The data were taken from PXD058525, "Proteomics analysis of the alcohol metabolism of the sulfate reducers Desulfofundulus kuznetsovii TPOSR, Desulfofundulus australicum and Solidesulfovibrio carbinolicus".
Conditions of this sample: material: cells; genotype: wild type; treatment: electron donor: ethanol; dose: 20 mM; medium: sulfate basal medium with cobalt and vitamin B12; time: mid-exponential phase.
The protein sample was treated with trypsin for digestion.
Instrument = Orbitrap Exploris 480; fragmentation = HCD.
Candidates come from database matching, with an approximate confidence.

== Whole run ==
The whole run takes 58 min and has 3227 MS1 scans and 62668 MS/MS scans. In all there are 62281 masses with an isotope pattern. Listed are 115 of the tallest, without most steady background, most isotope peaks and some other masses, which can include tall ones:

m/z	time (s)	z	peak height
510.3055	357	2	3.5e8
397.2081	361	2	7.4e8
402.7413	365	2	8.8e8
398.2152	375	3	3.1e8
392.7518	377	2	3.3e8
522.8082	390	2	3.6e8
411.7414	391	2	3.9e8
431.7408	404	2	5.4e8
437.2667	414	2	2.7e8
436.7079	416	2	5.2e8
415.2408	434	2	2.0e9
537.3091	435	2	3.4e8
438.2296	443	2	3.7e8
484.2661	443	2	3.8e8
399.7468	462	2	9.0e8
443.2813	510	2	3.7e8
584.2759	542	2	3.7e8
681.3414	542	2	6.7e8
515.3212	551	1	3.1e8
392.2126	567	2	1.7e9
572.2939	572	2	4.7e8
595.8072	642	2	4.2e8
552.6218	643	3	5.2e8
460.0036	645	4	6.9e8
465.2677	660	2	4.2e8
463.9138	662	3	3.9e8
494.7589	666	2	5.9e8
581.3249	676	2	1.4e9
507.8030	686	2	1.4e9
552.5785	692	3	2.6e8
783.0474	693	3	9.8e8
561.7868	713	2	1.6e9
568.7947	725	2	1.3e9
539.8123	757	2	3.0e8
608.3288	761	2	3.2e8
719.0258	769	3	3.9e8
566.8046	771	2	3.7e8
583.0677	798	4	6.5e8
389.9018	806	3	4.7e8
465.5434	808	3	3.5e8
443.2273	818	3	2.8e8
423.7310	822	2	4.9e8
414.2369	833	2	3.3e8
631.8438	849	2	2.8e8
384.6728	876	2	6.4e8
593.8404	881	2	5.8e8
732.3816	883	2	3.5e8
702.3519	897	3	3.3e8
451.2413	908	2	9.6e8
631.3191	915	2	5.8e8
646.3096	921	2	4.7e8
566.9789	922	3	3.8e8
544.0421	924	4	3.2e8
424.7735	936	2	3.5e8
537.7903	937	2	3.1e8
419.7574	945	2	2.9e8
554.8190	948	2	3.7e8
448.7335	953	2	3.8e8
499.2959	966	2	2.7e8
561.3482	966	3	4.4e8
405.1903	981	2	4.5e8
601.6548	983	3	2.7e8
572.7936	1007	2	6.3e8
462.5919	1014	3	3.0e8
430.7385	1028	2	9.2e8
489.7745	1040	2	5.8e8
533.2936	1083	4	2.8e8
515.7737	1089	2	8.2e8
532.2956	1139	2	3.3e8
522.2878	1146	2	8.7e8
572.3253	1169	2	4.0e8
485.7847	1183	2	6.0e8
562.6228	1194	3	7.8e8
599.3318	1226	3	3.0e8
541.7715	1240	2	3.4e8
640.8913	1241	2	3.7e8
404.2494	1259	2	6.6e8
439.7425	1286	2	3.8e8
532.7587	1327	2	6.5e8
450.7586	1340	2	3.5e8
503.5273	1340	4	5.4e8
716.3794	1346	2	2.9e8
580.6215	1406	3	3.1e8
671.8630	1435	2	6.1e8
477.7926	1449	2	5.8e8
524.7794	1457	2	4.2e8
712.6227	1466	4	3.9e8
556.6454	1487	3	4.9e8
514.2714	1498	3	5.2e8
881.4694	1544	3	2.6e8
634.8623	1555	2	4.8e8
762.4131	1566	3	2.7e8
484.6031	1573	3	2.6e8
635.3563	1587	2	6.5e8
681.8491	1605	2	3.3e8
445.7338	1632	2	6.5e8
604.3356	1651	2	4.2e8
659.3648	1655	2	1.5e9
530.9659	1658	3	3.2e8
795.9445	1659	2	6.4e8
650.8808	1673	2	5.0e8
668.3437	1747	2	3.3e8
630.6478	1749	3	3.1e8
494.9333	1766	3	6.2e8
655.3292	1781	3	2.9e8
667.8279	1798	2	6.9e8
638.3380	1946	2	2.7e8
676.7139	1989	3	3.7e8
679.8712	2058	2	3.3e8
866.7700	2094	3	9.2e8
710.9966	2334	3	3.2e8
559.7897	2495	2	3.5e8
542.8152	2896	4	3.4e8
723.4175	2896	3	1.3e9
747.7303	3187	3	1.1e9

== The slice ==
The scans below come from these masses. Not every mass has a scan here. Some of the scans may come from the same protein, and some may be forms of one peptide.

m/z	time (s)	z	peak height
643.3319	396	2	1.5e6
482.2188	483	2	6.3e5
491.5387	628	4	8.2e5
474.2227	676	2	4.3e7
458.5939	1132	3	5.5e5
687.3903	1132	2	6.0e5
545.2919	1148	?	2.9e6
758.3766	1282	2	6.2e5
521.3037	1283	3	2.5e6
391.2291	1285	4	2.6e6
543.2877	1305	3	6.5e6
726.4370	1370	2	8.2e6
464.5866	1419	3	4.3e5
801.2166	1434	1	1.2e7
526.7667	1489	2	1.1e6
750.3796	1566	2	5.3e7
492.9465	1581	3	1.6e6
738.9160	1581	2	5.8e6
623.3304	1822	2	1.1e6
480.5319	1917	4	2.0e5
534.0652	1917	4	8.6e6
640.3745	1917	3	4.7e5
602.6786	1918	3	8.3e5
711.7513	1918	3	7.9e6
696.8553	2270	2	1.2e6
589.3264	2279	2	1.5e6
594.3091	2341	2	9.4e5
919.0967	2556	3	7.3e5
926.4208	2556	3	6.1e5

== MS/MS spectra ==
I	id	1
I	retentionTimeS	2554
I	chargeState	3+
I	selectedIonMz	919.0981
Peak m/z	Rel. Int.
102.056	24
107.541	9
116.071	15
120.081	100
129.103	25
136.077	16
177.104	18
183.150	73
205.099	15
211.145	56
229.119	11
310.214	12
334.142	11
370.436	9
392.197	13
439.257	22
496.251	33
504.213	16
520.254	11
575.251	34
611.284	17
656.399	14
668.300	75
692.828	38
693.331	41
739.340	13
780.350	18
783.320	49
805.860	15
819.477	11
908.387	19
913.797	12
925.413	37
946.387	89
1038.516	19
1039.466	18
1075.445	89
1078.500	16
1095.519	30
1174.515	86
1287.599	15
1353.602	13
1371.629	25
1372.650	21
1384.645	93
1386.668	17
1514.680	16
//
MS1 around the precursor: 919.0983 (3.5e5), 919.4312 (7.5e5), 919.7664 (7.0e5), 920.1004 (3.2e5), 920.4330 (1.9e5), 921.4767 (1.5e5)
Candidates:
* QTGYAAFGELGFEPIVEYDGDSYAR (prob. 99%)
Matched peaks: [(102.06, "E immonium"), (120.08, "F immonium"), (136.08, "Y immonium"), (177.10, "int(FG-CO)"), (183.15, "int(PI-CO)"), (205.10, "int(FG)"), (211.15, "int(PI)"), (229.12, "int(VE)"), (310.21, "int(PIV)"), (334.14, "int(FGE)"), (392.20, "y3-NH3"), (439.26, "int(EPIV)"), (496.25, "y4"), (504.21, "b5-NH3"), (575.25, "b6-NH3"), (611.28, "y5"), (668.30, "y6"), (692.83, "y12++"), (693.33, "y12++ iso1"), (739.34, "b7"), (783.32, "y7"), (908.39, "b9-NH3"), (925.41, "b9"), (946.39, "y8"), (1038.52, "b10"), (1075.45, "y9"), (1078.50, "b11-NH3"), (1095.52, "b11"), (1174.52, "y10"), (1287.60, "y11"), (1353.60, "b13-H2O"), (1371.63, "b13"), (1384.65, "y12")]

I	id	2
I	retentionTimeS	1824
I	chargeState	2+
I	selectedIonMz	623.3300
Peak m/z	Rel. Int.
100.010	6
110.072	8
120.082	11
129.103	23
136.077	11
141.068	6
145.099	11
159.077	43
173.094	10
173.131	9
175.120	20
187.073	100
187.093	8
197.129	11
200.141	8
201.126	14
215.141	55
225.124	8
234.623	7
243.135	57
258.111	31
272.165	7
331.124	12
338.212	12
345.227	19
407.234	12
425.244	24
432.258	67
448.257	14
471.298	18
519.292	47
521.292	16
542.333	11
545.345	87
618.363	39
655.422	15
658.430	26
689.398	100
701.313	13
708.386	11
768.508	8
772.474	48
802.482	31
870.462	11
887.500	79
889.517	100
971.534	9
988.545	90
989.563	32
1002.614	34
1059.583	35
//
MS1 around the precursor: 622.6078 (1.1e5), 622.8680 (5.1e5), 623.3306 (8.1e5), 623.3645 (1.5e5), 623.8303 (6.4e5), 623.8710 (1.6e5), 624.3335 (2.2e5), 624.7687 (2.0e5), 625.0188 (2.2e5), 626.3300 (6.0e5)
Candidates:
* DAATDNLLSGLR (prob. 99%)
Matched peaks: [(145.10, "int(AT-CO)"), (159.08, "a2"), (173.09, "int(AT)"), (173.13, "int(LS-CO)"), (175.12, "y1"), (187.07, "b2"), (201.13, "int(LS)"), (258.11, "b3"), (345.23, "y3"), (432.26, "y4"), (521.29, "y10-H2O++"), (545.35, "y5"), (658.43, "y6"), (701.31, "b7"), (772.47, "y7"), (887.50, "y8"), (988.55, "y9"), (1059.58, "y10")]
Probable co-eluting peptide: ELISLAVAATTR (2+, m/z 622.87): b2 243.14, y4 448.26, y5 519.29, y6 618.36, y7 689.40, y8 802.48, y9 889.52

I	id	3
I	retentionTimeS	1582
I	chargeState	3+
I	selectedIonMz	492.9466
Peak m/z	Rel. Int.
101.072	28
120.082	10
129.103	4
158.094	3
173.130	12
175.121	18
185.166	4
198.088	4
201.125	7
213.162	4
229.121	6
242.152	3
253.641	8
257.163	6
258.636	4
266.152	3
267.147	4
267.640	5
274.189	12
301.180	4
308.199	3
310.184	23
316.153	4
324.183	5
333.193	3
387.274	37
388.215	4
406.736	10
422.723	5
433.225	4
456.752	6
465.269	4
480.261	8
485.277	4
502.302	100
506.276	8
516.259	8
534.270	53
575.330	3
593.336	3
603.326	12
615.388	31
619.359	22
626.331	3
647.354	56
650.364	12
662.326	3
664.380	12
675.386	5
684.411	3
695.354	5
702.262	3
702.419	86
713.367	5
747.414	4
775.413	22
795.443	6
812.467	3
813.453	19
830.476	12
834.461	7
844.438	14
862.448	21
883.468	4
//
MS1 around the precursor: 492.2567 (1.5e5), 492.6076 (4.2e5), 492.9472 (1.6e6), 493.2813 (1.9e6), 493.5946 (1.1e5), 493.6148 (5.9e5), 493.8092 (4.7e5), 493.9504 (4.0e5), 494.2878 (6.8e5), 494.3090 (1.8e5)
Candidates:
* FRETLQSLDIVR (prob. 99%)
Matched peaks: [(101.07, "Q immonium"), (120.08, "F immonium"), (158.09, "y1-NH3"), (173.13, "int(SL-CO)"), (175.12, "y1"), (185.17, "int(IV-CO)"), (201.13, "int(SL)"), (213.16, "int(IV)"), (229.12, "int(LD)"), (242.15, "int(LQ)"), (257.16, "y2-NH3"), (258.64, "b4-H2O++"), (267.64, "b4++"), (274.19, "y2"), (308.20, "y5++"), (316.15, "int(SLD)"), (324.18, "b5++"), (387.27, "y3"), (388.22, "b6++"), (406.74, "y7-H2O++"), (422.72, "b7-H2O++"), (433.23, "b3"), (485.28, "y4-NH3"), (502.30, "y4"), (506.28, "a4"), (516.26, "b4-H2O"), (534.27, "b4"), (615.39, "y5"), (619.36, "a5"), (647.35, "b5"), (684.41, "y6-H2O"), (702.42, "y6"), (775.41, "b6"), (812.47, "y7-H2O"), (813.45, "y7-NH3"), (830.48, "y7"), (844.44, "b7-H2O"), (862.45, "b7")]

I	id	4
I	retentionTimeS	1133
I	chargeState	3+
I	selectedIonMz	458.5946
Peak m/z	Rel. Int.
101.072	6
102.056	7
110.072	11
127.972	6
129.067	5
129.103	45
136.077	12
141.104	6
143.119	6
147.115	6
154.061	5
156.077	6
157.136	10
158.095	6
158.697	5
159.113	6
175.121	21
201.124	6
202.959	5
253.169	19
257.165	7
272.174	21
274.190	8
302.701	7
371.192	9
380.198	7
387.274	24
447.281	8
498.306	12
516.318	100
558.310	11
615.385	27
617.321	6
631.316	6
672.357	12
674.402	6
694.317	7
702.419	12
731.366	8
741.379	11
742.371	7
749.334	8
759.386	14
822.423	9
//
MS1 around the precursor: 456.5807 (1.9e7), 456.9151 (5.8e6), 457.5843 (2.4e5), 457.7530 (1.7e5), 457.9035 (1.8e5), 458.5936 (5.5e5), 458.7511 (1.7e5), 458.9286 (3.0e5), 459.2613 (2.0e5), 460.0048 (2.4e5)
Candidates:
* KLGMQNSVELVR (prob. 99%)
Matched peaks: [(101.07, "Q immonium"), (102.06, "E immonium"), (141.10, "b3-H2O++"), (158.10, "y1-NH3"), (175.12, "y1"), (257.17, "y2-NH3"), (274.19, "y2"), (371.19, "b7-H2O++"), (380.20, "b7++"), (387.27, "y3"), (498.31, "y4-H2O"), (516.32, "y4"), (558.31, "b5"), (615.39, "y5"), (672.36, "b6"), (702.42, "y6"), (741.38, "b7-H2O"), (759.39, "b7")]

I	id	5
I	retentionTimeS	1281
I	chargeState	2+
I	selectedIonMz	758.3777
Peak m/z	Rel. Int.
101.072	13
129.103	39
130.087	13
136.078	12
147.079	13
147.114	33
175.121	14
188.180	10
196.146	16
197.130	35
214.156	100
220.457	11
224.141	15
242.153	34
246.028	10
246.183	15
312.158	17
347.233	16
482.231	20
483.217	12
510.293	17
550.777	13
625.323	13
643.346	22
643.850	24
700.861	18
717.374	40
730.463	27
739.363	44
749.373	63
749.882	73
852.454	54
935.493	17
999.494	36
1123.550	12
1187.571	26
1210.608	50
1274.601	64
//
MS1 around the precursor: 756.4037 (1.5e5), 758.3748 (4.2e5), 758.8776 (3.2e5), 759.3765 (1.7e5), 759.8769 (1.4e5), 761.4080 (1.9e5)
Candidates:
* QLSSTM[Oxidation]LNDYTVK (prob. 99%)
Matched peaks: [(101.07, "a1"), (129.10, "y1-H2O"), (130.09, "y1-NH3"), (136.08, "Y immonium"), (147.11, "y1"), (214.16, "a2"), (224.14, "b2-H2O"), (242.15, "b2"), (246.18, "y2"), (312.16, "b3-NH3"), (347.23, "y3"), (510.29, "y4"), (550.78, "y9++"), (625.32, "y5"), (739.36, "y6"), (749.37, "p-H2O++"), (852.45, "y7"), (935.49, "y8-CH4SO"), (999.49, "y8"), (1187.57, "y10"), (1210.61, "y11-CH4SO"), (1274.60, "y11")]

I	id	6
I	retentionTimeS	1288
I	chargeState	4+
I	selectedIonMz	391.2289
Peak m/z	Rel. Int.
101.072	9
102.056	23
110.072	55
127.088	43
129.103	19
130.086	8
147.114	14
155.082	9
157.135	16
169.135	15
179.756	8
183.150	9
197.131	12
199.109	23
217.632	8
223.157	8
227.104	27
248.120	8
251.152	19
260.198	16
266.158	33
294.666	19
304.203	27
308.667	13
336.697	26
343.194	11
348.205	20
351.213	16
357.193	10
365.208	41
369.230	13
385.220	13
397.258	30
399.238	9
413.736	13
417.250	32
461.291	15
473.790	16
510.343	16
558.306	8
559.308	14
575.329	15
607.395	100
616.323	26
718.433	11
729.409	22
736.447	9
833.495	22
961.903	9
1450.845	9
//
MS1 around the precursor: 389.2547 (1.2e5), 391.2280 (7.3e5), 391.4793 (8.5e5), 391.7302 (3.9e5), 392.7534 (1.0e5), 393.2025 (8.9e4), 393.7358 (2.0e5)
Candidates:
* GPQHPVLPEPLHLK (prob. 99%)
Matched peaks: [(101.07, "Q immonium"), (102.06, "E immonium"), (110.07, "H immonium"), (127.09, "a2"), (129.10, "y1-H2O"), (130.09, "y1-NH3"), (147.11, "y1"), (155.08, "b2"), (169.14, "int(PV-CO)"), (197.13, "int(PV)"), (199.11, "int(PE-CO)"), (223.16, "int(LH-CO)"), (227.10, "int(PE)"), (251.15, "int(LH)"), (260.20, "y2"), (304.20, "y5++"), (308.67, "b6++"), (348.21, "int(PLH)"), (365.21, "b7++"), (397.26, "y3"), (413.74, "b8++"), (417.25, "y7++"), (461.29, "int(PLHL)"), (473.79, "y8++"), (510.34, "y4"), (607.40, "y5"), (616.32, "b6"), (718.43, "y6-H2O"), (729.41, "b7"), (736.45, "y6"), (833.50, "y7")]

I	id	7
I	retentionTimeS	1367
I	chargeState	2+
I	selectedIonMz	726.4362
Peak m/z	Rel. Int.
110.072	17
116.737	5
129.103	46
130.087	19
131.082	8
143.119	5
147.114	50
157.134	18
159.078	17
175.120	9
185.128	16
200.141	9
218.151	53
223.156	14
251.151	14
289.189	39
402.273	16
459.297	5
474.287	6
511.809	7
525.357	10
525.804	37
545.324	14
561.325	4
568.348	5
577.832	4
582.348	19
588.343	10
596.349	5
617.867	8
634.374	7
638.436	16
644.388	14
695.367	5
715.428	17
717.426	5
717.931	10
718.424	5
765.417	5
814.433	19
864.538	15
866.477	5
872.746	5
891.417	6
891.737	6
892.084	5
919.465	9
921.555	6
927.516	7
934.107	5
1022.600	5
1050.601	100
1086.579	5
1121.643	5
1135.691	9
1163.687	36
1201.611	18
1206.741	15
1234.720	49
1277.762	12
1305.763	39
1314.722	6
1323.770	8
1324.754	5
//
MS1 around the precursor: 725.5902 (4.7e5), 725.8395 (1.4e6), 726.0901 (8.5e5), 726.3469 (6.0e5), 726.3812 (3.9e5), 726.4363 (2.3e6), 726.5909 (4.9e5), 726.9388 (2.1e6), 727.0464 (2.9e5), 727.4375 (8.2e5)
Candidates:
* LAIARLPEGEIAAK (prob. 99%)
Matched peaks: [(129.10, "y1-H2O"), (130.09, "y1-NH3"), (147.11, "y1"), (157.13, "a2"), (185.13, "b2"), (200.14, "y2-H2O"), (218.15, "y2"), (289.19, "y3"), (402.27, "y4"), (525.36, "b5"), (525.80, "b10++"), (577.83, "y11++"), (582.35, "b11++"), (588.34, "y6"), (617.87, "b12++"), (634.37, "y12++"), (638.44, "b6"), (717.43, "p-H2O++"), (717.93, "p-NH3++"), (814.43, "y8"), (864.54, "b8"), (921.56, "b9"), (927.52, "y9"), (1022.60, "a10"), (1050.60, "b10"), (1135.69, "a11"), (1163.69, "b11"), (1234.72, "b12"), (1277.76, "a13"), (1305.76, "b13")]

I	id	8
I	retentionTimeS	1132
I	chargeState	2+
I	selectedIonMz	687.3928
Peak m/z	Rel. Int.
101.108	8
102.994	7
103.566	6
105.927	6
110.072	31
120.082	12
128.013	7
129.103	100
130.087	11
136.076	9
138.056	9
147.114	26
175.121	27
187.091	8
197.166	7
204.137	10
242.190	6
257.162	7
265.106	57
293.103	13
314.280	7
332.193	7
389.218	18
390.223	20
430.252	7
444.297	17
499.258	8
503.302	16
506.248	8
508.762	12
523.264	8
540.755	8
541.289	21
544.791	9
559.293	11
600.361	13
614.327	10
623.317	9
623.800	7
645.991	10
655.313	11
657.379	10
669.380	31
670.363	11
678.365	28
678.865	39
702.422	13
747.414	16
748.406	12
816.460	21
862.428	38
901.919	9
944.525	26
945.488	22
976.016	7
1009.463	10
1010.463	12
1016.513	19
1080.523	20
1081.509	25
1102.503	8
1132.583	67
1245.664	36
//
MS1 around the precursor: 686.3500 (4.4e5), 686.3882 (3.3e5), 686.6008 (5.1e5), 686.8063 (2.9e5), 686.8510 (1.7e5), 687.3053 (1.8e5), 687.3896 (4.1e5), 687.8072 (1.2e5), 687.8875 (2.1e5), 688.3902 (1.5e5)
Candidates:
* KLGMQNSVELVR (prob. 90%)
Matched peaks: [(101.11, "a1"), (175.12, "y1"), (242.19, "b2"), (257.16, "y2-NH3"), (430.25, "b4"), (541.29, "b5-NH3"), (614.33, "y11-H2O++"), (678.87, "p-NH3++"), (702.42, "y6"), (816.46, "y7"), (944.53, "y8"), (1132.58, "y10"), (1245.66, "y11")]

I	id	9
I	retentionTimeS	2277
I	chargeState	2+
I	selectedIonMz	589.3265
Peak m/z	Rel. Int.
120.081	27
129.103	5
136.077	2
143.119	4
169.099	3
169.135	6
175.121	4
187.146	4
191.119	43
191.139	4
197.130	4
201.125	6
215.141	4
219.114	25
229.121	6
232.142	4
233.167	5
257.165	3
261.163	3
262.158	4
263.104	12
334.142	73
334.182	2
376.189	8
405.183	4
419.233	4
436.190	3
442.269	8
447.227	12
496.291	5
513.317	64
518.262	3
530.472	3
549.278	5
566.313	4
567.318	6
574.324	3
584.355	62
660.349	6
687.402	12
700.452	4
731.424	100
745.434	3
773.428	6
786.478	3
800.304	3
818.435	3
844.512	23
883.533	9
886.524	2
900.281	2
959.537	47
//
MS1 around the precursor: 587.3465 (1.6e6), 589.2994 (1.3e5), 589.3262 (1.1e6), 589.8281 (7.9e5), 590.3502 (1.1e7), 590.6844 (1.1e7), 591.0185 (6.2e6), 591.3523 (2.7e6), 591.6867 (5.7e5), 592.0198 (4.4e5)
Candidates:
* AFDLFAPALGR (prob. 99%)
Matched peaks: [(120.08, "F immonium"), (169.10, "int(AP)"), (175.12, "y1"), (191.12, "a2"), (201.13, "int(DL-CO)"), (219.11, "b2"), (229.12, "int(DL)"), (232.14, "y2"), (233.17, "int(LF-CO)"), (257.17, "y5++"), (261.16, "int(LF)"), (263.10, "int(FD)"), (334.14, "b3"), (376.19, "int(FDL)"), (419.23, "a4"), (447.23, "b4"), (496.29, "y5-NH3"), (513.32, "y5"), (584.36, "y6"), (731.42, "y7"), (844.51, "y8"), (959.54, "y9")]

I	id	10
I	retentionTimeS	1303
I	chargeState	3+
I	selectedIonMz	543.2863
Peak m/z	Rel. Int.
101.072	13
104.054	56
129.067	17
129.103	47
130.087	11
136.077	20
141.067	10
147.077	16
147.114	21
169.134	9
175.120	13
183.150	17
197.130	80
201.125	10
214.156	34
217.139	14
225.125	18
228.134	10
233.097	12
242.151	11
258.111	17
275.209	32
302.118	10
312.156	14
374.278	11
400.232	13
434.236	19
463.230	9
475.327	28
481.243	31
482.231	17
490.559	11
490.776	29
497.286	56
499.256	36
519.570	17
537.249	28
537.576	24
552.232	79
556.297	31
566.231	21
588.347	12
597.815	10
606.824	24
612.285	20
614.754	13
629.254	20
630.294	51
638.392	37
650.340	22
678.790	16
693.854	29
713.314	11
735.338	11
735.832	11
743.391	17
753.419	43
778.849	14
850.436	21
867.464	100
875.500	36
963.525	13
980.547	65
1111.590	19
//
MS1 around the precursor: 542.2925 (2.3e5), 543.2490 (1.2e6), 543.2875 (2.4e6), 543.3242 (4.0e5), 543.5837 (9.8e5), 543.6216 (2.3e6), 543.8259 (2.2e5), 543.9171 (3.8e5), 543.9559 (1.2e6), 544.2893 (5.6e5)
Against scan 5, this peptide measures about 112.10 Da heavier. Shared peaks include scan 5's b2 and y1. Moved by the same mass, divided by the ion's charge: that scan's y8 to 1111.59 (y9 here), y9++ to 606.82 (y10++ here).
Candidates:
* QLSSTMLNDYTVKK (prob. 99%)
Matched peaks: [(101.07, "a1"), (104.05, "M immonium"), (129.10, "y1-H2O"), (130.09, "y1-NH3"), (136.08, "Y immonium"), (147.11, "y1"), (201.13, "int(LS)"), (214.16, "a2"), (225.13, "b2-NH3"), (228.13, "int(LN)"), (233.10, "int(TM)"), (242.15, "b2"), (275.21, "y2"), (312.16, "b3-NH3"), (374.28, "y3"), (434.24, "y7++"), (475.33, "y4"), (490.78, "y8++"), (499.26, "b5-H2O"), (556.30, "y9++"), (597.82, "y10-H2O++"), (606.82, "y10++"), (630.29, "b6-H2O"), (638.39, "y5"), (650.34, "y11++"), (693.85, "y12++"), (753.42, "y6"), (850.44, "y7-NH3"), (867.46, "y7"), (963.53, "y8-NH3"), (980.55, "y8"), (1111.59, "y9")]

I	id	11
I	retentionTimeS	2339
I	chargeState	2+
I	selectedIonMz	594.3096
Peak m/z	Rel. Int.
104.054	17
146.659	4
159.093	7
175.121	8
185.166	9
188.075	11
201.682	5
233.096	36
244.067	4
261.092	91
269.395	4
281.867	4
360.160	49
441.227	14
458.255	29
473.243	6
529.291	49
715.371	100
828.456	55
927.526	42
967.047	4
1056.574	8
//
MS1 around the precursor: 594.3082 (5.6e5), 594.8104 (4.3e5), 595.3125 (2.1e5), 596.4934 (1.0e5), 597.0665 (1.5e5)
Candidates:
* MEVLWAPWR (prob. 99%)
Matched peaks: [(104.05, "M immonium"), (159.09, "W immonium"), (175.12, "y1"), (233.10, "a2"), (261.09, "b2"), (360.16, "b3"), (441.23, "y3-NH3"), (458.26, "y3"), (473.24, "b4"), (529.29, "y4"), (715.37, "y5"), (828.46, "y6"), (927.53, "y7"), (1056.57, "y8")]

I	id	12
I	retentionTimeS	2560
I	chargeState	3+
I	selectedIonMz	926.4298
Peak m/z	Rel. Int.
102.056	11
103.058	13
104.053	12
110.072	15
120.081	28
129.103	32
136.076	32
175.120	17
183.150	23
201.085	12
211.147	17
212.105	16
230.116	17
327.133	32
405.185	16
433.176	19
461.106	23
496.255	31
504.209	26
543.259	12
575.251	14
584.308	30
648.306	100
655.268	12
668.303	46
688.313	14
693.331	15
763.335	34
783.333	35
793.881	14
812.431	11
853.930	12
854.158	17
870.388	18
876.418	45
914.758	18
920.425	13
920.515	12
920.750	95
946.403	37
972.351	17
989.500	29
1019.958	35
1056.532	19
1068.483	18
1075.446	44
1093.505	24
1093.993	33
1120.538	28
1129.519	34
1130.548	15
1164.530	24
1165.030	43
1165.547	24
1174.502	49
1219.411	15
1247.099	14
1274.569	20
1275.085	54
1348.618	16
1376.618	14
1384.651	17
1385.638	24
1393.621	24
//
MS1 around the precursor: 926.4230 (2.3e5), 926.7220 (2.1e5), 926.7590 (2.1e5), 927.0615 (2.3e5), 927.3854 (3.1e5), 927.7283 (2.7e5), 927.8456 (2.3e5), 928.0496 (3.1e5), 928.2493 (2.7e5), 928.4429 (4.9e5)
Relative to scan 1, this peptide measures about 22.00 Da heavier. Shared peaks include that scan's y4, y6, y7, y8, y9, y10 and y12. Shifted by that mass: scan 1's b13 to 1393.62.
Candidates:
* QTGYAAFGELGFEPIVEYDGDSYAR, carrying a sodium ion in place of a proton (+21.982 Da) at an undetermined site (prob. 90%)
Matched peaks: [(102.06, "E immonium"), (120.08, "F immonium"), (136.08, "Y immonium"), (175.12, "y1"), (183.15, "int(PI-CO)"), (211.15, "int(PI)"), (212.11, "b2-H2O"), (230.12, "b2"), (433.18, "b4-NH3"), (496.26, "y4"), (504.21, "b5-NH3"), (575.25, "b6-NH3"), (668.30, "y6"), (783.33, "y7"), (870.39, "y15++"), (920.43, "p-H2O+++"), (920.75, "p-NH3+++"), (946.40, "y8"), (1019.96, "y18++"), (1075.45, "y9"), (1093.51, "y19++"), (1164.53, "y21++"), (1165.03, "y21++ iso1"), (1174.50, "y10"), (1274.57, "y23++"), (1384.65, "y12"), (1393.62, "b13")]

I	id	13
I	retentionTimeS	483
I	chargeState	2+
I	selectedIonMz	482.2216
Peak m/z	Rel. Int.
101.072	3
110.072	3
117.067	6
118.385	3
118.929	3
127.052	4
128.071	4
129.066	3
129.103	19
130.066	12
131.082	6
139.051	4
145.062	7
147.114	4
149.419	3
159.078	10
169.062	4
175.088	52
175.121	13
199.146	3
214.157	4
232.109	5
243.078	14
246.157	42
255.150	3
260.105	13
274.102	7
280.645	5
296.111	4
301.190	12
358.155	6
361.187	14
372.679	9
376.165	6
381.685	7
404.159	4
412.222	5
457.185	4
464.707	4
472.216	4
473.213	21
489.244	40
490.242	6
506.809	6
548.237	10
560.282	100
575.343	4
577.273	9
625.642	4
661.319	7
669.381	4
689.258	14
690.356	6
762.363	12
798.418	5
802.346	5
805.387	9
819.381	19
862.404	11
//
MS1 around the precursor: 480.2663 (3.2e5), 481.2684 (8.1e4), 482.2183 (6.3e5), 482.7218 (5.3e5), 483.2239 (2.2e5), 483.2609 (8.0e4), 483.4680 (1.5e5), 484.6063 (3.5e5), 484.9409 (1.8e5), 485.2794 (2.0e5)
Candidates:
* GSGW[Oxidation]AQDAR (prob. 90%)
Matched peaks: [(101.07, "Q immonium"), (117.07, "a2"), (127.05, "b2-H2O"), (145.06, "b2"), (175.12, "y1"), (232.11, "int(GW[Oxidation]-CO)"), (246.16, "y2"), (260.11, "int(GW[Oxidation])"), (280.65, "y5++"), (361.19, "y3"), (372.68, "y6-H2O++"), (376.17, "a4"), (381.69, "y6++"), (404.16, "b4"), (457.19, "b5-H2O"), (472.22, "y4-NH3"), (473.21, "p-H2O++"), (489.24, "y4"), (560.28, "y5"), (762.36, "y6"), (802.35, "y7-NH3"), (819.38, "y7")]

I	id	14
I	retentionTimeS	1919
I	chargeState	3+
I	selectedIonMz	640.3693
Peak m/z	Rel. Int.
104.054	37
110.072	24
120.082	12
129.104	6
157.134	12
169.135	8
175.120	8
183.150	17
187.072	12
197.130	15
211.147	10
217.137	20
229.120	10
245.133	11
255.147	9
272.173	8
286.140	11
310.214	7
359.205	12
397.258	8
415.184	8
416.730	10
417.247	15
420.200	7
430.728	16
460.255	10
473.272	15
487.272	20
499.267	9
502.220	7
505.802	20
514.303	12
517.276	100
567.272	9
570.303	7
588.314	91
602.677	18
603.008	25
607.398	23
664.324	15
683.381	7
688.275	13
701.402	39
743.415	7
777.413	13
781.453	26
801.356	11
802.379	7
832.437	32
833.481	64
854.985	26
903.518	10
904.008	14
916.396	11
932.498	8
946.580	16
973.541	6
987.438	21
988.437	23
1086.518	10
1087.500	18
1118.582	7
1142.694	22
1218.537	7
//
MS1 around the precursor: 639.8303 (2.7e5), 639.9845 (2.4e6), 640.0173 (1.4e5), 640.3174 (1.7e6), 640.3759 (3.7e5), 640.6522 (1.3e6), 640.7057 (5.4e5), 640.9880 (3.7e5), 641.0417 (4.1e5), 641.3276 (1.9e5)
Against scan 6, this peptide measures about 357.20 Da heavier. Recurring here: scan 6's y3, y5, y7 and y7++. Shifted by that mass, divided by the ion's charge: that scan's b6 to 973.54 (b9 here), b6++ to 487.27 (b9++ here).
Candidates:
* LPFGPQHPVLPEPLHLK (prob. 99%)
Matched peaks: [(110.07, "H immonium"), (120.08, "F immonium"), (129.10, "y1-H2O"), (183.15, "a2"), (211.15, "b2"), (310.21, "int(PVL)"), (397.26, "y3"), (417.25, "y7++"), (420.20, "int(GPQH)"), (487.27, "b9++"), (602.68, "y16+++"), (603.01, "y16+++ iso1"), (607.40, "y5"), (664.32, "int(PFGPQH)"), (777.41, "b7"), (781.45, "y14++"), (833.48, "y7"), (854.99, "y15++"), (903.52, "y16++"), (946.58, "y8"), (973.54, "b9"), (1142.69, "y10")]

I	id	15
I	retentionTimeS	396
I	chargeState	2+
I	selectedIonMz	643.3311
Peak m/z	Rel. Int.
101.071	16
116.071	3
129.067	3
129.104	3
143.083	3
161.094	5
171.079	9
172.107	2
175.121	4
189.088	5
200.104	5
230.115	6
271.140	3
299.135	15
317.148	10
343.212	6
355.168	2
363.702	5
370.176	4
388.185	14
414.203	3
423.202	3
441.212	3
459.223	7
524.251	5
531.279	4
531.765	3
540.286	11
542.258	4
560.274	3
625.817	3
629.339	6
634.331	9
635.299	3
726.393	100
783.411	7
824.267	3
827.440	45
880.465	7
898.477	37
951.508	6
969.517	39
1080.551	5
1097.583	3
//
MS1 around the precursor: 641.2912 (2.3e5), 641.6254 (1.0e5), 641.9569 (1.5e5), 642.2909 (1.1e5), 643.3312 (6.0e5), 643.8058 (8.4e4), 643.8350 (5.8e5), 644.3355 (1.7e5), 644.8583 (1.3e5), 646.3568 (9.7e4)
Candidates:
* STQAATPGQTPAR (prob. 99%)
Matched peaks: [(101.07, "Q immonium"), (143.08, "int(AA)"), (161.09, "a2"), (171.08, "b2-H2O"), (172.11, "int(QA-CO)"), (175.12, "y1"), (189.09, "b2"), (200.10, "int(QA)"), (230.12, "int(TQ)"), (271.14, "int(QAA)"), (299.14, "b3-H2O"), (317.15, "b3"), (343.21, "y3"), (363.70, "y7++"), (370.18, "b4-H2O"), (388.19, "b4"), (441.21, "b5-H2O"), (459.22, "b5"), (540.29, "y11-H2O++"), (542.26, "b6-H2O"), (560.27, "b6"), (629.34, "y6"), (634.33, "p-H2O++"), (726.39, "y7"), (827.44, "y8"), (880.47, "y9-H2O"), (898.48, "y9"), (951.51, "y10-H2O"), (969.52, "y10"), (1080.55, "y11-NH3"), (1097.58, "y11")]

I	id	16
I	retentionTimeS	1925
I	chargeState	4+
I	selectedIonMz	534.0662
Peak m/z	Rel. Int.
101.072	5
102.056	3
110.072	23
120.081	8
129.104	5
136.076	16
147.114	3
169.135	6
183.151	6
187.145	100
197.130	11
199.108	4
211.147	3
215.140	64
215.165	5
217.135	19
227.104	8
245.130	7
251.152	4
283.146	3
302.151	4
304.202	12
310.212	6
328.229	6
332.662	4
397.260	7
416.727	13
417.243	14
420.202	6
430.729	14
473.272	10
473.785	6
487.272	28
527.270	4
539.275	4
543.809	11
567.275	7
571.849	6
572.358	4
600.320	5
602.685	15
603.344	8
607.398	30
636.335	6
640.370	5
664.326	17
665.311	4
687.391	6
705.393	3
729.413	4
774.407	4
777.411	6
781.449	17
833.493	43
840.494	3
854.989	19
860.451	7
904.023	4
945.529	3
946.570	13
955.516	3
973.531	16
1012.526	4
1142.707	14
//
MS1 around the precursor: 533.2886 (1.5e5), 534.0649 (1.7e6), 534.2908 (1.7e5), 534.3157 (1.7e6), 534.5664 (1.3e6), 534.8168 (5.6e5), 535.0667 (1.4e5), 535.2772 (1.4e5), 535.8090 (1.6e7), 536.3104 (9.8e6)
Relative to scan 14, the neutral mass is about 214.15 Da heavier. The two peak together, so the shorter may have broken off the longer in the ion source. The peaks in common include that scan's y5, y7, y7++, y8, y10, y14++, y15++ and y16+++.
Candidates:
* TILPFGPQHPVLPEPLHLK (prob. 99%)
Matched peaks: [(101.07, "Q immonium"), (102.06, "E immonium"), (110.07, "H immonium"), (120.08, "F immonium"), (129.10, "y1-H2O"), (147.11, "y1"), (183.15, "int(LP-CO)"), (187.15, "a2"), (197.13, "b2-H2O"), (199.11, "int(PE-CO)"), (211.15, "int(LP)"), (215.14, "b2"), (217.14, "int(PF-CO)"), (227.10, "int(PE)"), (245.13, "int(PF)"), (251.15, "int(LH)"), (302.15, "int(PFG)"), (304.20, "y5++"), (310.21, "b3-H2O"), (328.23, "b3"), (397.26, "y3"), (417.24, "y7++"), (420.20, "int(GPQH)"), (473.79, "y8++"), (487.27, "b9-H2O++"), (571.85, "y10++"), (572.36, "b5"), (602.69, "y16+++"), (607.40, "y5"), (640.37, "y11++"), (664.33, "int(PFGPQH)"), (687.39, "int(PEPLHL)"), (781.45, "y14++"), (833.49, "y7"), (854.99, "y15++"), (946.57, "y8"), (973.53, "b9-H2O"), (1142.71, "y10")]

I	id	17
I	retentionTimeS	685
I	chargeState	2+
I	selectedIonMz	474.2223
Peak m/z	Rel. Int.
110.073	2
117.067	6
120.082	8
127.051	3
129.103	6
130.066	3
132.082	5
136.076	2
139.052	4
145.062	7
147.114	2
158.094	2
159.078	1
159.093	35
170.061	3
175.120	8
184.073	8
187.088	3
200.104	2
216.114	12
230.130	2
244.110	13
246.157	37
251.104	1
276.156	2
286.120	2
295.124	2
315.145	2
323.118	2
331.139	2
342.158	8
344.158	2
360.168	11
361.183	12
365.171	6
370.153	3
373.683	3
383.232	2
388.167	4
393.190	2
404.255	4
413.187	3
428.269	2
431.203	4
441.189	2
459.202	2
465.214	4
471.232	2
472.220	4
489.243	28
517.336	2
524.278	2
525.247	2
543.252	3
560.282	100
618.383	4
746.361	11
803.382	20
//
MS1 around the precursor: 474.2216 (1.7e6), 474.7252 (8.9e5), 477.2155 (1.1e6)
Relative to scan 13, the neutral mass is about 16.00 Da lighter. Recurring here: scan 13's b2, y1, y2, y3, y4 and y5. Moved by the same mass, divided by the ion's charge: scan 13's b4 to 388.17, y6 to 746.36, y6++ to 373.68, y7 to 803.38.
Candidates:
* GSGWAQDAR (prob. 99%)
Matched peaks: [(117.07, "a2"), (127.05, "b2-H2O"), (145.06, "b2"), (158.09, "y1-NH3"), (159.09, "W immonium"), (175.12, "y1"), (184.07, "b3-H2O"), (200.10, "int(AQ)"), (216.11, "int(GW-CO)"), (244.11, "int(GW)"), (246.16, "y2"), (315.15, "int(GWA)"), (331.14, "int(SGW)"), (344.16, "y3-NH3"), (360.17, "a4"), (361.18, "y3"), (365.17, "y6-NH3++"), (370.15, "b4-H2O"), (373.68, "y6++"), (388.17, "b4"), (393.19, "y7-H2O++"), (431.20, "a5"), (441.19, "b5-H2O"), (459.20, "b5"), (465.21, "p-H2O++"), (471.23, "y4-H2O"), (472.22, "y4-NH3"), (489.24, "y4"), (543.25, "y5-NH3"), (560.28, "y5"), (746.36, "y6"), (803.38, "y7")]

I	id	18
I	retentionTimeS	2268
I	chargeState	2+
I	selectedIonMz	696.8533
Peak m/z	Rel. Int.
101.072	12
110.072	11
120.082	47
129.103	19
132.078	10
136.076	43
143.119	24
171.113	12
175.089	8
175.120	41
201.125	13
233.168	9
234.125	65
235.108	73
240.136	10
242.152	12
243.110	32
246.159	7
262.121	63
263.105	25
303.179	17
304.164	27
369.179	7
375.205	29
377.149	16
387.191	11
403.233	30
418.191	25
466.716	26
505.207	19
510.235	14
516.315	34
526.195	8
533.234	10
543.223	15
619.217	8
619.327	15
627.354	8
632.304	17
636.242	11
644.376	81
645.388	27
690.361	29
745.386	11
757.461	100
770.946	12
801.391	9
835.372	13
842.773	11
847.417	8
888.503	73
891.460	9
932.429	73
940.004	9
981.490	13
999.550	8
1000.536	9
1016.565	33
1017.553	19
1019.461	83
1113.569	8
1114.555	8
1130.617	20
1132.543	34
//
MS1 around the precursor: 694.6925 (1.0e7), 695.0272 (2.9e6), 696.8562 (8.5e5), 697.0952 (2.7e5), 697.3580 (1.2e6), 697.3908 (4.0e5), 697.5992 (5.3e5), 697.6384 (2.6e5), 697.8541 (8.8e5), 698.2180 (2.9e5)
Candidates:
* DFNQMIQIVER (prob. 99%)
Matched peaks: [(101.07, "Q immonium"), (120.08, "F immonium"), (175.12, "y1"), (234.13, "int(FN-CO)"), (235.11, "a2"), (243.11, "int(NQ)"), (262.12, "int(FN)"), (263.11, "b2"), (304.16, "y2"), (377.15, "b3"), (403.23, "y3"), (505.21, "b4"), (516.32, "y4"), (619.22, "b5-NH3"), (627.35, "y5-NH3"), (636.24, "b5"), (644.38, "y5"), (757.46, "y6"), (888.50, "y7"), (999.55, "y8-NH3"), (1016.57, "y8"), (1113.57, "y9-NH3"), (1130.62, "y9")]
Probable co-eluting peptide: AVAIPLDREVIHILPQEFIVDDQR (4+, m/z 697.39): b2 171.11, b3 242.15, y2 303.18, y4 533.23, y5 632.30, y6 745.39

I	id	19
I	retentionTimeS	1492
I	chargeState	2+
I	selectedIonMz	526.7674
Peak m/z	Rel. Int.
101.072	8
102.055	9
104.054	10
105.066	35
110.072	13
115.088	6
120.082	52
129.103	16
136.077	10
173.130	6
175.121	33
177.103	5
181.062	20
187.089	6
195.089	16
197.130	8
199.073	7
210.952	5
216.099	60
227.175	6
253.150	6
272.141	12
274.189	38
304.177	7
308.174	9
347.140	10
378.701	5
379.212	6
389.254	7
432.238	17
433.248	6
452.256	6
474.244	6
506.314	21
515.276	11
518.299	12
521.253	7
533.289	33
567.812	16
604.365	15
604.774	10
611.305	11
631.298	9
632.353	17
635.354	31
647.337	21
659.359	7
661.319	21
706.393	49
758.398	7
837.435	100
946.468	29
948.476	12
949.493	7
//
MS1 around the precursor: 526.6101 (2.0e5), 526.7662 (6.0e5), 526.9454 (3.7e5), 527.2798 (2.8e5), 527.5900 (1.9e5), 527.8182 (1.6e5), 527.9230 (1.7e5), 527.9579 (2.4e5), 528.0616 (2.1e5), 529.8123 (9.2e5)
Candidates:
* SQMAEAFLR (prob. 99%)
Matched peaks: [(101.07, "Q immonium"), (102.06, "E immonium"), (104.05, "M immonium"), (120.08, "F immonium"), (175.12, "y1"), (199.07, "b2-NH3"), (216.10, "b2"), (347.14, "b3"), (474.24, "y8-H2O++"), (506.31, "y4"), (635.35, "y5"), (706.39, "y6"), (837.44, "y7"), (948.48, "y8-NH3")]

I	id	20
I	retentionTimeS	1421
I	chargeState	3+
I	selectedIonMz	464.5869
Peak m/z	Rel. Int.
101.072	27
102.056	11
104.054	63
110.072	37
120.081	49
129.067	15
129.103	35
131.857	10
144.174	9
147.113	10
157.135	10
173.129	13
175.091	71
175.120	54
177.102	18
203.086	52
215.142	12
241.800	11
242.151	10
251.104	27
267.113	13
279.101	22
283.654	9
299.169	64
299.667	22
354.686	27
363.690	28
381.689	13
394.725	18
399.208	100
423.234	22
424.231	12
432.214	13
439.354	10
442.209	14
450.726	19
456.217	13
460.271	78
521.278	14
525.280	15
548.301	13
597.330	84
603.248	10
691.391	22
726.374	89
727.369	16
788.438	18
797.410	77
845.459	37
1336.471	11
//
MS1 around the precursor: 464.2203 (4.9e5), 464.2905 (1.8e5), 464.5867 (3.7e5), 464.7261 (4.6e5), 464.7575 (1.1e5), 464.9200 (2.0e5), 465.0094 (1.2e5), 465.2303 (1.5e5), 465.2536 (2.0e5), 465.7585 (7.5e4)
Candidates:
* GALTGFGPGIDMKK (prob. 99%)
Matched peaks: [(101.07, "a2"), (104.05, "M immonium"), (120.08, "F immonium"), (129.07, "b2"), (129.10, "y1-H2O"), (147.11, "y1"), (242.15, "b3"), (394.73, "y7++"), (423.23, "y8++"), (521.28, "y4"), (525.28, "y10++"), (691.39, "y6"), (788.44, "y7"), (845.46, "y8")]

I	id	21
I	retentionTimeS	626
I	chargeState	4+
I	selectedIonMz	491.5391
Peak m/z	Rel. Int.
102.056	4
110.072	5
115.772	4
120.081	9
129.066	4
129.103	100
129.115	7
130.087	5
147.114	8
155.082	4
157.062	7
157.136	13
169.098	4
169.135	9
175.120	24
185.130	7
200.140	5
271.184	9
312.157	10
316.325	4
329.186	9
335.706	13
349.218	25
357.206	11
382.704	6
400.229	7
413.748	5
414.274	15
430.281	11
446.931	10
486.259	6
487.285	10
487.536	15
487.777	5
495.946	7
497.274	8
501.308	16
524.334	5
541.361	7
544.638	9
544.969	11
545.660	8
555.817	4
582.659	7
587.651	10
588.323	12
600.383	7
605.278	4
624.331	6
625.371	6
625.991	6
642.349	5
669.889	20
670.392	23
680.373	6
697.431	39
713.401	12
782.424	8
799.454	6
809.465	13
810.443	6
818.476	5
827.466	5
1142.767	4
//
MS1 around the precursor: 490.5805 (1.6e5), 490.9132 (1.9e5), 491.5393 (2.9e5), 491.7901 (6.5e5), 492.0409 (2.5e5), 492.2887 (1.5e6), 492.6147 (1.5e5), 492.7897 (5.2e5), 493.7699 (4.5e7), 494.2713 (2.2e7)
Candidates:
* KAEPAKPESSLKPVSPGLK (prob. 99%)
Matched peaks: [(102.06, "E immonium"), (129.10, "y1-H2O"), (130.09, "y1-NH3"), (147.11, "y1"), (200.14, "b2"), (312.16, "b3-NH3"), (329.19, "b3"), (349.22, "y7++"), (414.27, "y4"), (446.93, "y13+++"), (487.29, "p-NH3++++"), (487.54, "p-NH3++++ iso1"), (497.27, "b5"), (501.31, "y5"), (545.66, "y16+++"), (600.38, "y6"), (625.37, "b6"), (642.35, "int(PESSLK)"), (669.89, "y13++"), (670.39, "y13++ iso1"), (697.43, "y7"), (809.47, "y16-NH3++")]

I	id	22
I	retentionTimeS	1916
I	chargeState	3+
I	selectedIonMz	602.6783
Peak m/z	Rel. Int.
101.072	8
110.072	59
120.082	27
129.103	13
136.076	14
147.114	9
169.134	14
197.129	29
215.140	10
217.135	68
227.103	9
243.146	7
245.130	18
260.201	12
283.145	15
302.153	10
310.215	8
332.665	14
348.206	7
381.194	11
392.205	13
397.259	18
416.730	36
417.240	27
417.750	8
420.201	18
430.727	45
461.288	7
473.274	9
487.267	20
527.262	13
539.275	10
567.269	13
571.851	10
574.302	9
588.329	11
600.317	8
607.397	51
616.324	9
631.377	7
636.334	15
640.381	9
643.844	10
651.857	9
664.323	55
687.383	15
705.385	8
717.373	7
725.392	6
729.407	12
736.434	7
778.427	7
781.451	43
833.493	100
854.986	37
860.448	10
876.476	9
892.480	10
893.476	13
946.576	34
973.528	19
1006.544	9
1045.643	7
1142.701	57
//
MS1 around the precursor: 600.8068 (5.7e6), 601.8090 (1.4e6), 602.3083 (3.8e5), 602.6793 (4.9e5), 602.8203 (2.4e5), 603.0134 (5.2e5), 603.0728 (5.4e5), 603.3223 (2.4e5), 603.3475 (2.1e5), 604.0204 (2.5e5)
Relative to scan 14, the neutral mass is about 113.07 Da lighter. The two peak together, so the shorter may have broken off the longer in the ion source. Shared peaks include scan 14's y3, y5, y7, y8, y10, y14++ and y15++. Moved by the same mass, divided by the ion's charge: that scan's b9 to 860.45 (b8 here), b9++ to 430.73 (b8++ here).
Candidates:
* PFGPQHPVLPEPLHLK (prob. 99%)
Matched peaks: [(101.07, "Q immonium"), (110.07, "H immonium"), (120.08, "F immonium"), (129.10, "y1-H2O"), (147.11, "y1"), (169.13, "int(PV-CO)"), (197.13, "int(PV)"), (217.14, "a2"), (227.10, "int(PE)"), (245.13, "b2"), (260.20, "y2"), (302.15, "b3"), (310.22, "int(PVL)"), (332.67, "b6++"), (348.21, "int(PLH)"), (381.19, "b7++"), (397.26, "y3"), (420.20, "int(GPQH)"), (430.73, "b8++"), (461.29, "int(PLHL)"), (487.27, "b9++"), (527.26, "b5"), (571.85, "y10++"), (574.30, "int(PEPLH)"), (600.32, "b11++"), (607.40, "y5"), (631.38, "y11-H2O++"), (640.38, "y11++"), (664.32, "b6"), (687.38, "int(PEPLHL)"), (705.39, "b13++"), (736.43, "y6"), (781.45, "y14++"), (833.49, "y7"), (854.99, "y15++"), (860.45, "b8"), (946.58, "y8"), (973.53, "b9"), (1045.64, "y9"), (1142.70, "y10")]

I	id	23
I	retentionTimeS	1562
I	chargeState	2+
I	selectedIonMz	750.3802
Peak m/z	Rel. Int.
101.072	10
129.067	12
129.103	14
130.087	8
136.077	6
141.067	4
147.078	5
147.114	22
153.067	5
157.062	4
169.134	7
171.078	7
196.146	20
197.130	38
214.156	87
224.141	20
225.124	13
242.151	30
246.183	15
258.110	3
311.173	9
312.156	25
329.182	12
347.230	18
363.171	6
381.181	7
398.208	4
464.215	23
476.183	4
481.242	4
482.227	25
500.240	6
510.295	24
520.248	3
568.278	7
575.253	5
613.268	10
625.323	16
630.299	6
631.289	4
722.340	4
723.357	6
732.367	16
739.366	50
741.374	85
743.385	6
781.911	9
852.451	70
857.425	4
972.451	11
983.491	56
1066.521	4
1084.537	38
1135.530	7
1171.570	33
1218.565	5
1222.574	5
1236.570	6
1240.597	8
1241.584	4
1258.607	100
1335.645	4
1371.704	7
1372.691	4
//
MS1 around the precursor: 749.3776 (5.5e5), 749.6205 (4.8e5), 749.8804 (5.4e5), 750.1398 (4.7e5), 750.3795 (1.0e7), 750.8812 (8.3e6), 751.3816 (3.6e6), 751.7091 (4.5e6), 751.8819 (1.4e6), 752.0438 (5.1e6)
Compared with scan 5, this peptide measures about 16.00 Da lighter. Recurring here: scan 5's b2, y1, y2, y3, y4, y5, y6 and y7. Moved by the same mass: scan 5's y8 to 983.49, y10 to 1171.57, y11 to 1258.61.
Candidates:
* QLSSTMLNDYTVK (prob. 99%)
Matched peaks: [(101.07, "a1"), (129.10, "y1-H2O"), (130.09, "y1-NH3"), (136.08, "Y immonium"), (147.11, "y1"), (214.16, "a2"), (224.14, "b2-H2O"), (225.12, "b2-NH3"), (242.15, "b2"), (246.18, "y2"), (311.17, "b3-H2O"), (312.16, "b3-NH3"), (329.18, "b3"), (347.23, "y3"), (398.21, "b4-H2O"), (500.24, "b5-NH3"), (510.30, "y4"), (625.32, "y5"), (630.30, "b6-H2O"), (722.34, "y6-NH3"), (739.37, "y6"), (741.37, "p-H2O++"), (743.39, "b7-H2O"), (852.45, "y7"), (857.43, "b8-H2O"), (972.45, "b9-H2O"), (983.49, "y8"), (1066.52, "y9-H2O"), (1084.54, "y9"), (1171.57, "y10"), (1236.57, "b11-H2O"), (1240.60, "y11-H2O"), (1241.58, "y11-NH3"), (1258.61, "y11")]

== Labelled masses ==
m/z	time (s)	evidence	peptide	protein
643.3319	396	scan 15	STQAATPGQTPAR	Colicin V production protein (A0A4P6HNX8)
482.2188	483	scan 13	GSGW[Oxidation]AQDAR	NADH-quinone oxidoreductase subunit D (A0A4P6HQX4)
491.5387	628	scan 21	KAEPAKPESSLKPVSPGLK	Colicin V production protein (A0A4P6HNX8)
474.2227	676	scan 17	GSGWAQDAR	NADH-quinone oxidoreductase subunit D (A0A4P6HQX4)
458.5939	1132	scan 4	KLGMQNSVELVR	DNA-binding response regulator (A0A4P6HNE7)
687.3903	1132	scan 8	KLGMQNSVELVR	DNA-binding response regulator (A0A4P6HNE7)
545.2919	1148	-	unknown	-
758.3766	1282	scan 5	QLSSTM[Oxidation]LNDYTVK	NADH-quinone oxidoreductase subunit D (A0A4P6HQX4)
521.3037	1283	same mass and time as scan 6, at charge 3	GPQHPVLPEPLHLK	NADH-quinone oxidoreductase subunit D (A0A4P6HQX4)
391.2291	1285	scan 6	GPQHPVLPEPLHLK	NADH-quinone oxidoreductase subunit D (A0A4P6HQX4)
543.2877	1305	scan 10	QLSSTMLNDYTVKK	NADH-quinone oxidoreductase subunit D (A0A4P6HQX4)
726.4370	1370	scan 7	LAIARLPEGEIAAK	NADH-quinone oxidoreductase subunit D (A0A4P6HQX4)
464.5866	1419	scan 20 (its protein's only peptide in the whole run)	GALTGFGPGIDMKK	methylated-DNA--[protein]-cysteine S-methyltransferase (A0A4V0YR97) (rests on one peptide)
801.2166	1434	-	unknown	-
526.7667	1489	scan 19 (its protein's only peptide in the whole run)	SQMAEAFLR	Low molecular weight phosphatase family protein (A0A4P6HRR9) (rests on one peptide)
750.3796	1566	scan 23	QLSSTMLNDYTVK	NADH-quinone oxidoreductase subunit D (A0A4P6HQX4)
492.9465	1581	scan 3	FRETLQSLDIVR	NADH-quinone oxidoreductase subunit D (A0A4P6HQX4)
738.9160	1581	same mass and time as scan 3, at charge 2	FRETLQSLDIVR	NADH-quinone oxidoreductase subunit D (A0A4P6HQX4)
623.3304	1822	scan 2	DAATDNLLSGLR	DNA-binding response regulator (A0A4P6HNE7)
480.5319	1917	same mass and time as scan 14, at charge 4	LPFGPQHPVLPEPLHLK	NADH-quinone oxidoreductase subunit D (A0A4P6HQX4)
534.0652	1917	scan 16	TILPFGPQHPVLPEPLHLK	NADH-quinone oxidoreductase subunit D (A0A4P6HQX4)
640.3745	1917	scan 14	LPFGPQHPVLPEPLHLK	NADH-quinone oxidoreductase subunit D (A0A4P6HQX4)
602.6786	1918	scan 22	PFGPQHPVLPEPLHLK	NADH-quinone oxidoreductase subunit D (A0A4P6HQX4)
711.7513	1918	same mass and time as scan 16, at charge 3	TILPFGPQHPVLPEPLHLK	NADH-quinone oxidoreductase subunit D (A0A4P6HQX4)
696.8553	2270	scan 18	DFNQMIQIVER	NADH-quinone oxidoreductase subunit D (A0A4P6HQX4)
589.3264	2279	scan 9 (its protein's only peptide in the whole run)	AFDLFAPALGR	Radical SAM protein (A0A4P6HJK2) (rests on one peptide)
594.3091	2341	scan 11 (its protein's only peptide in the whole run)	MEVLWAPWR	HIT family hydrolase (A0A4P6HNG2) (rests on one peptide)
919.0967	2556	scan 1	QTGYAAFGELGFEPIVEYDGDSYAR	NADH-quinone oxidoreductase subunit D (A0A4P6HQX4)
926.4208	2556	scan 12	QTGYAAFGELGFEPIVEYDGDSYAR plus a sodium ion in place of a proton (+21.982 Da), site not determined	NADH-quinone oxidoreductase subunit D (A0A4P6HQX4)

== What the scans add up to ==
- Scans 1, 3, 5, 6, 7, 10, 12, 13, 14, 16, 17, 18, 22 and 23: 11 peptides of NADH-quinone oxidoreductase subunit D (C3Y92_19015, A0A4P6HQX4, Solidesulfovibrio carbinolicus). These scans cover residues 4-22, 52-62, 181-194, 219-252 and 257-282 of its 358 residues.
- Scans 2, 4 and 8: 2 peptides of DNA-binding response regulator (C3Y92_13405, A0A4P6HNE7, Solidesulfovibrio carbinolicus). These scans cover residues 107-118 and 198-209 of its 218 residues.
- Scans 15 and 21: 2 peptides of Colicin V production protein (C3Y92_17620, A0A4P6HNX8, Solidesulfovibrio carbinolicus). These scans cover residues 287-305 and 310-322 of its 367 residues.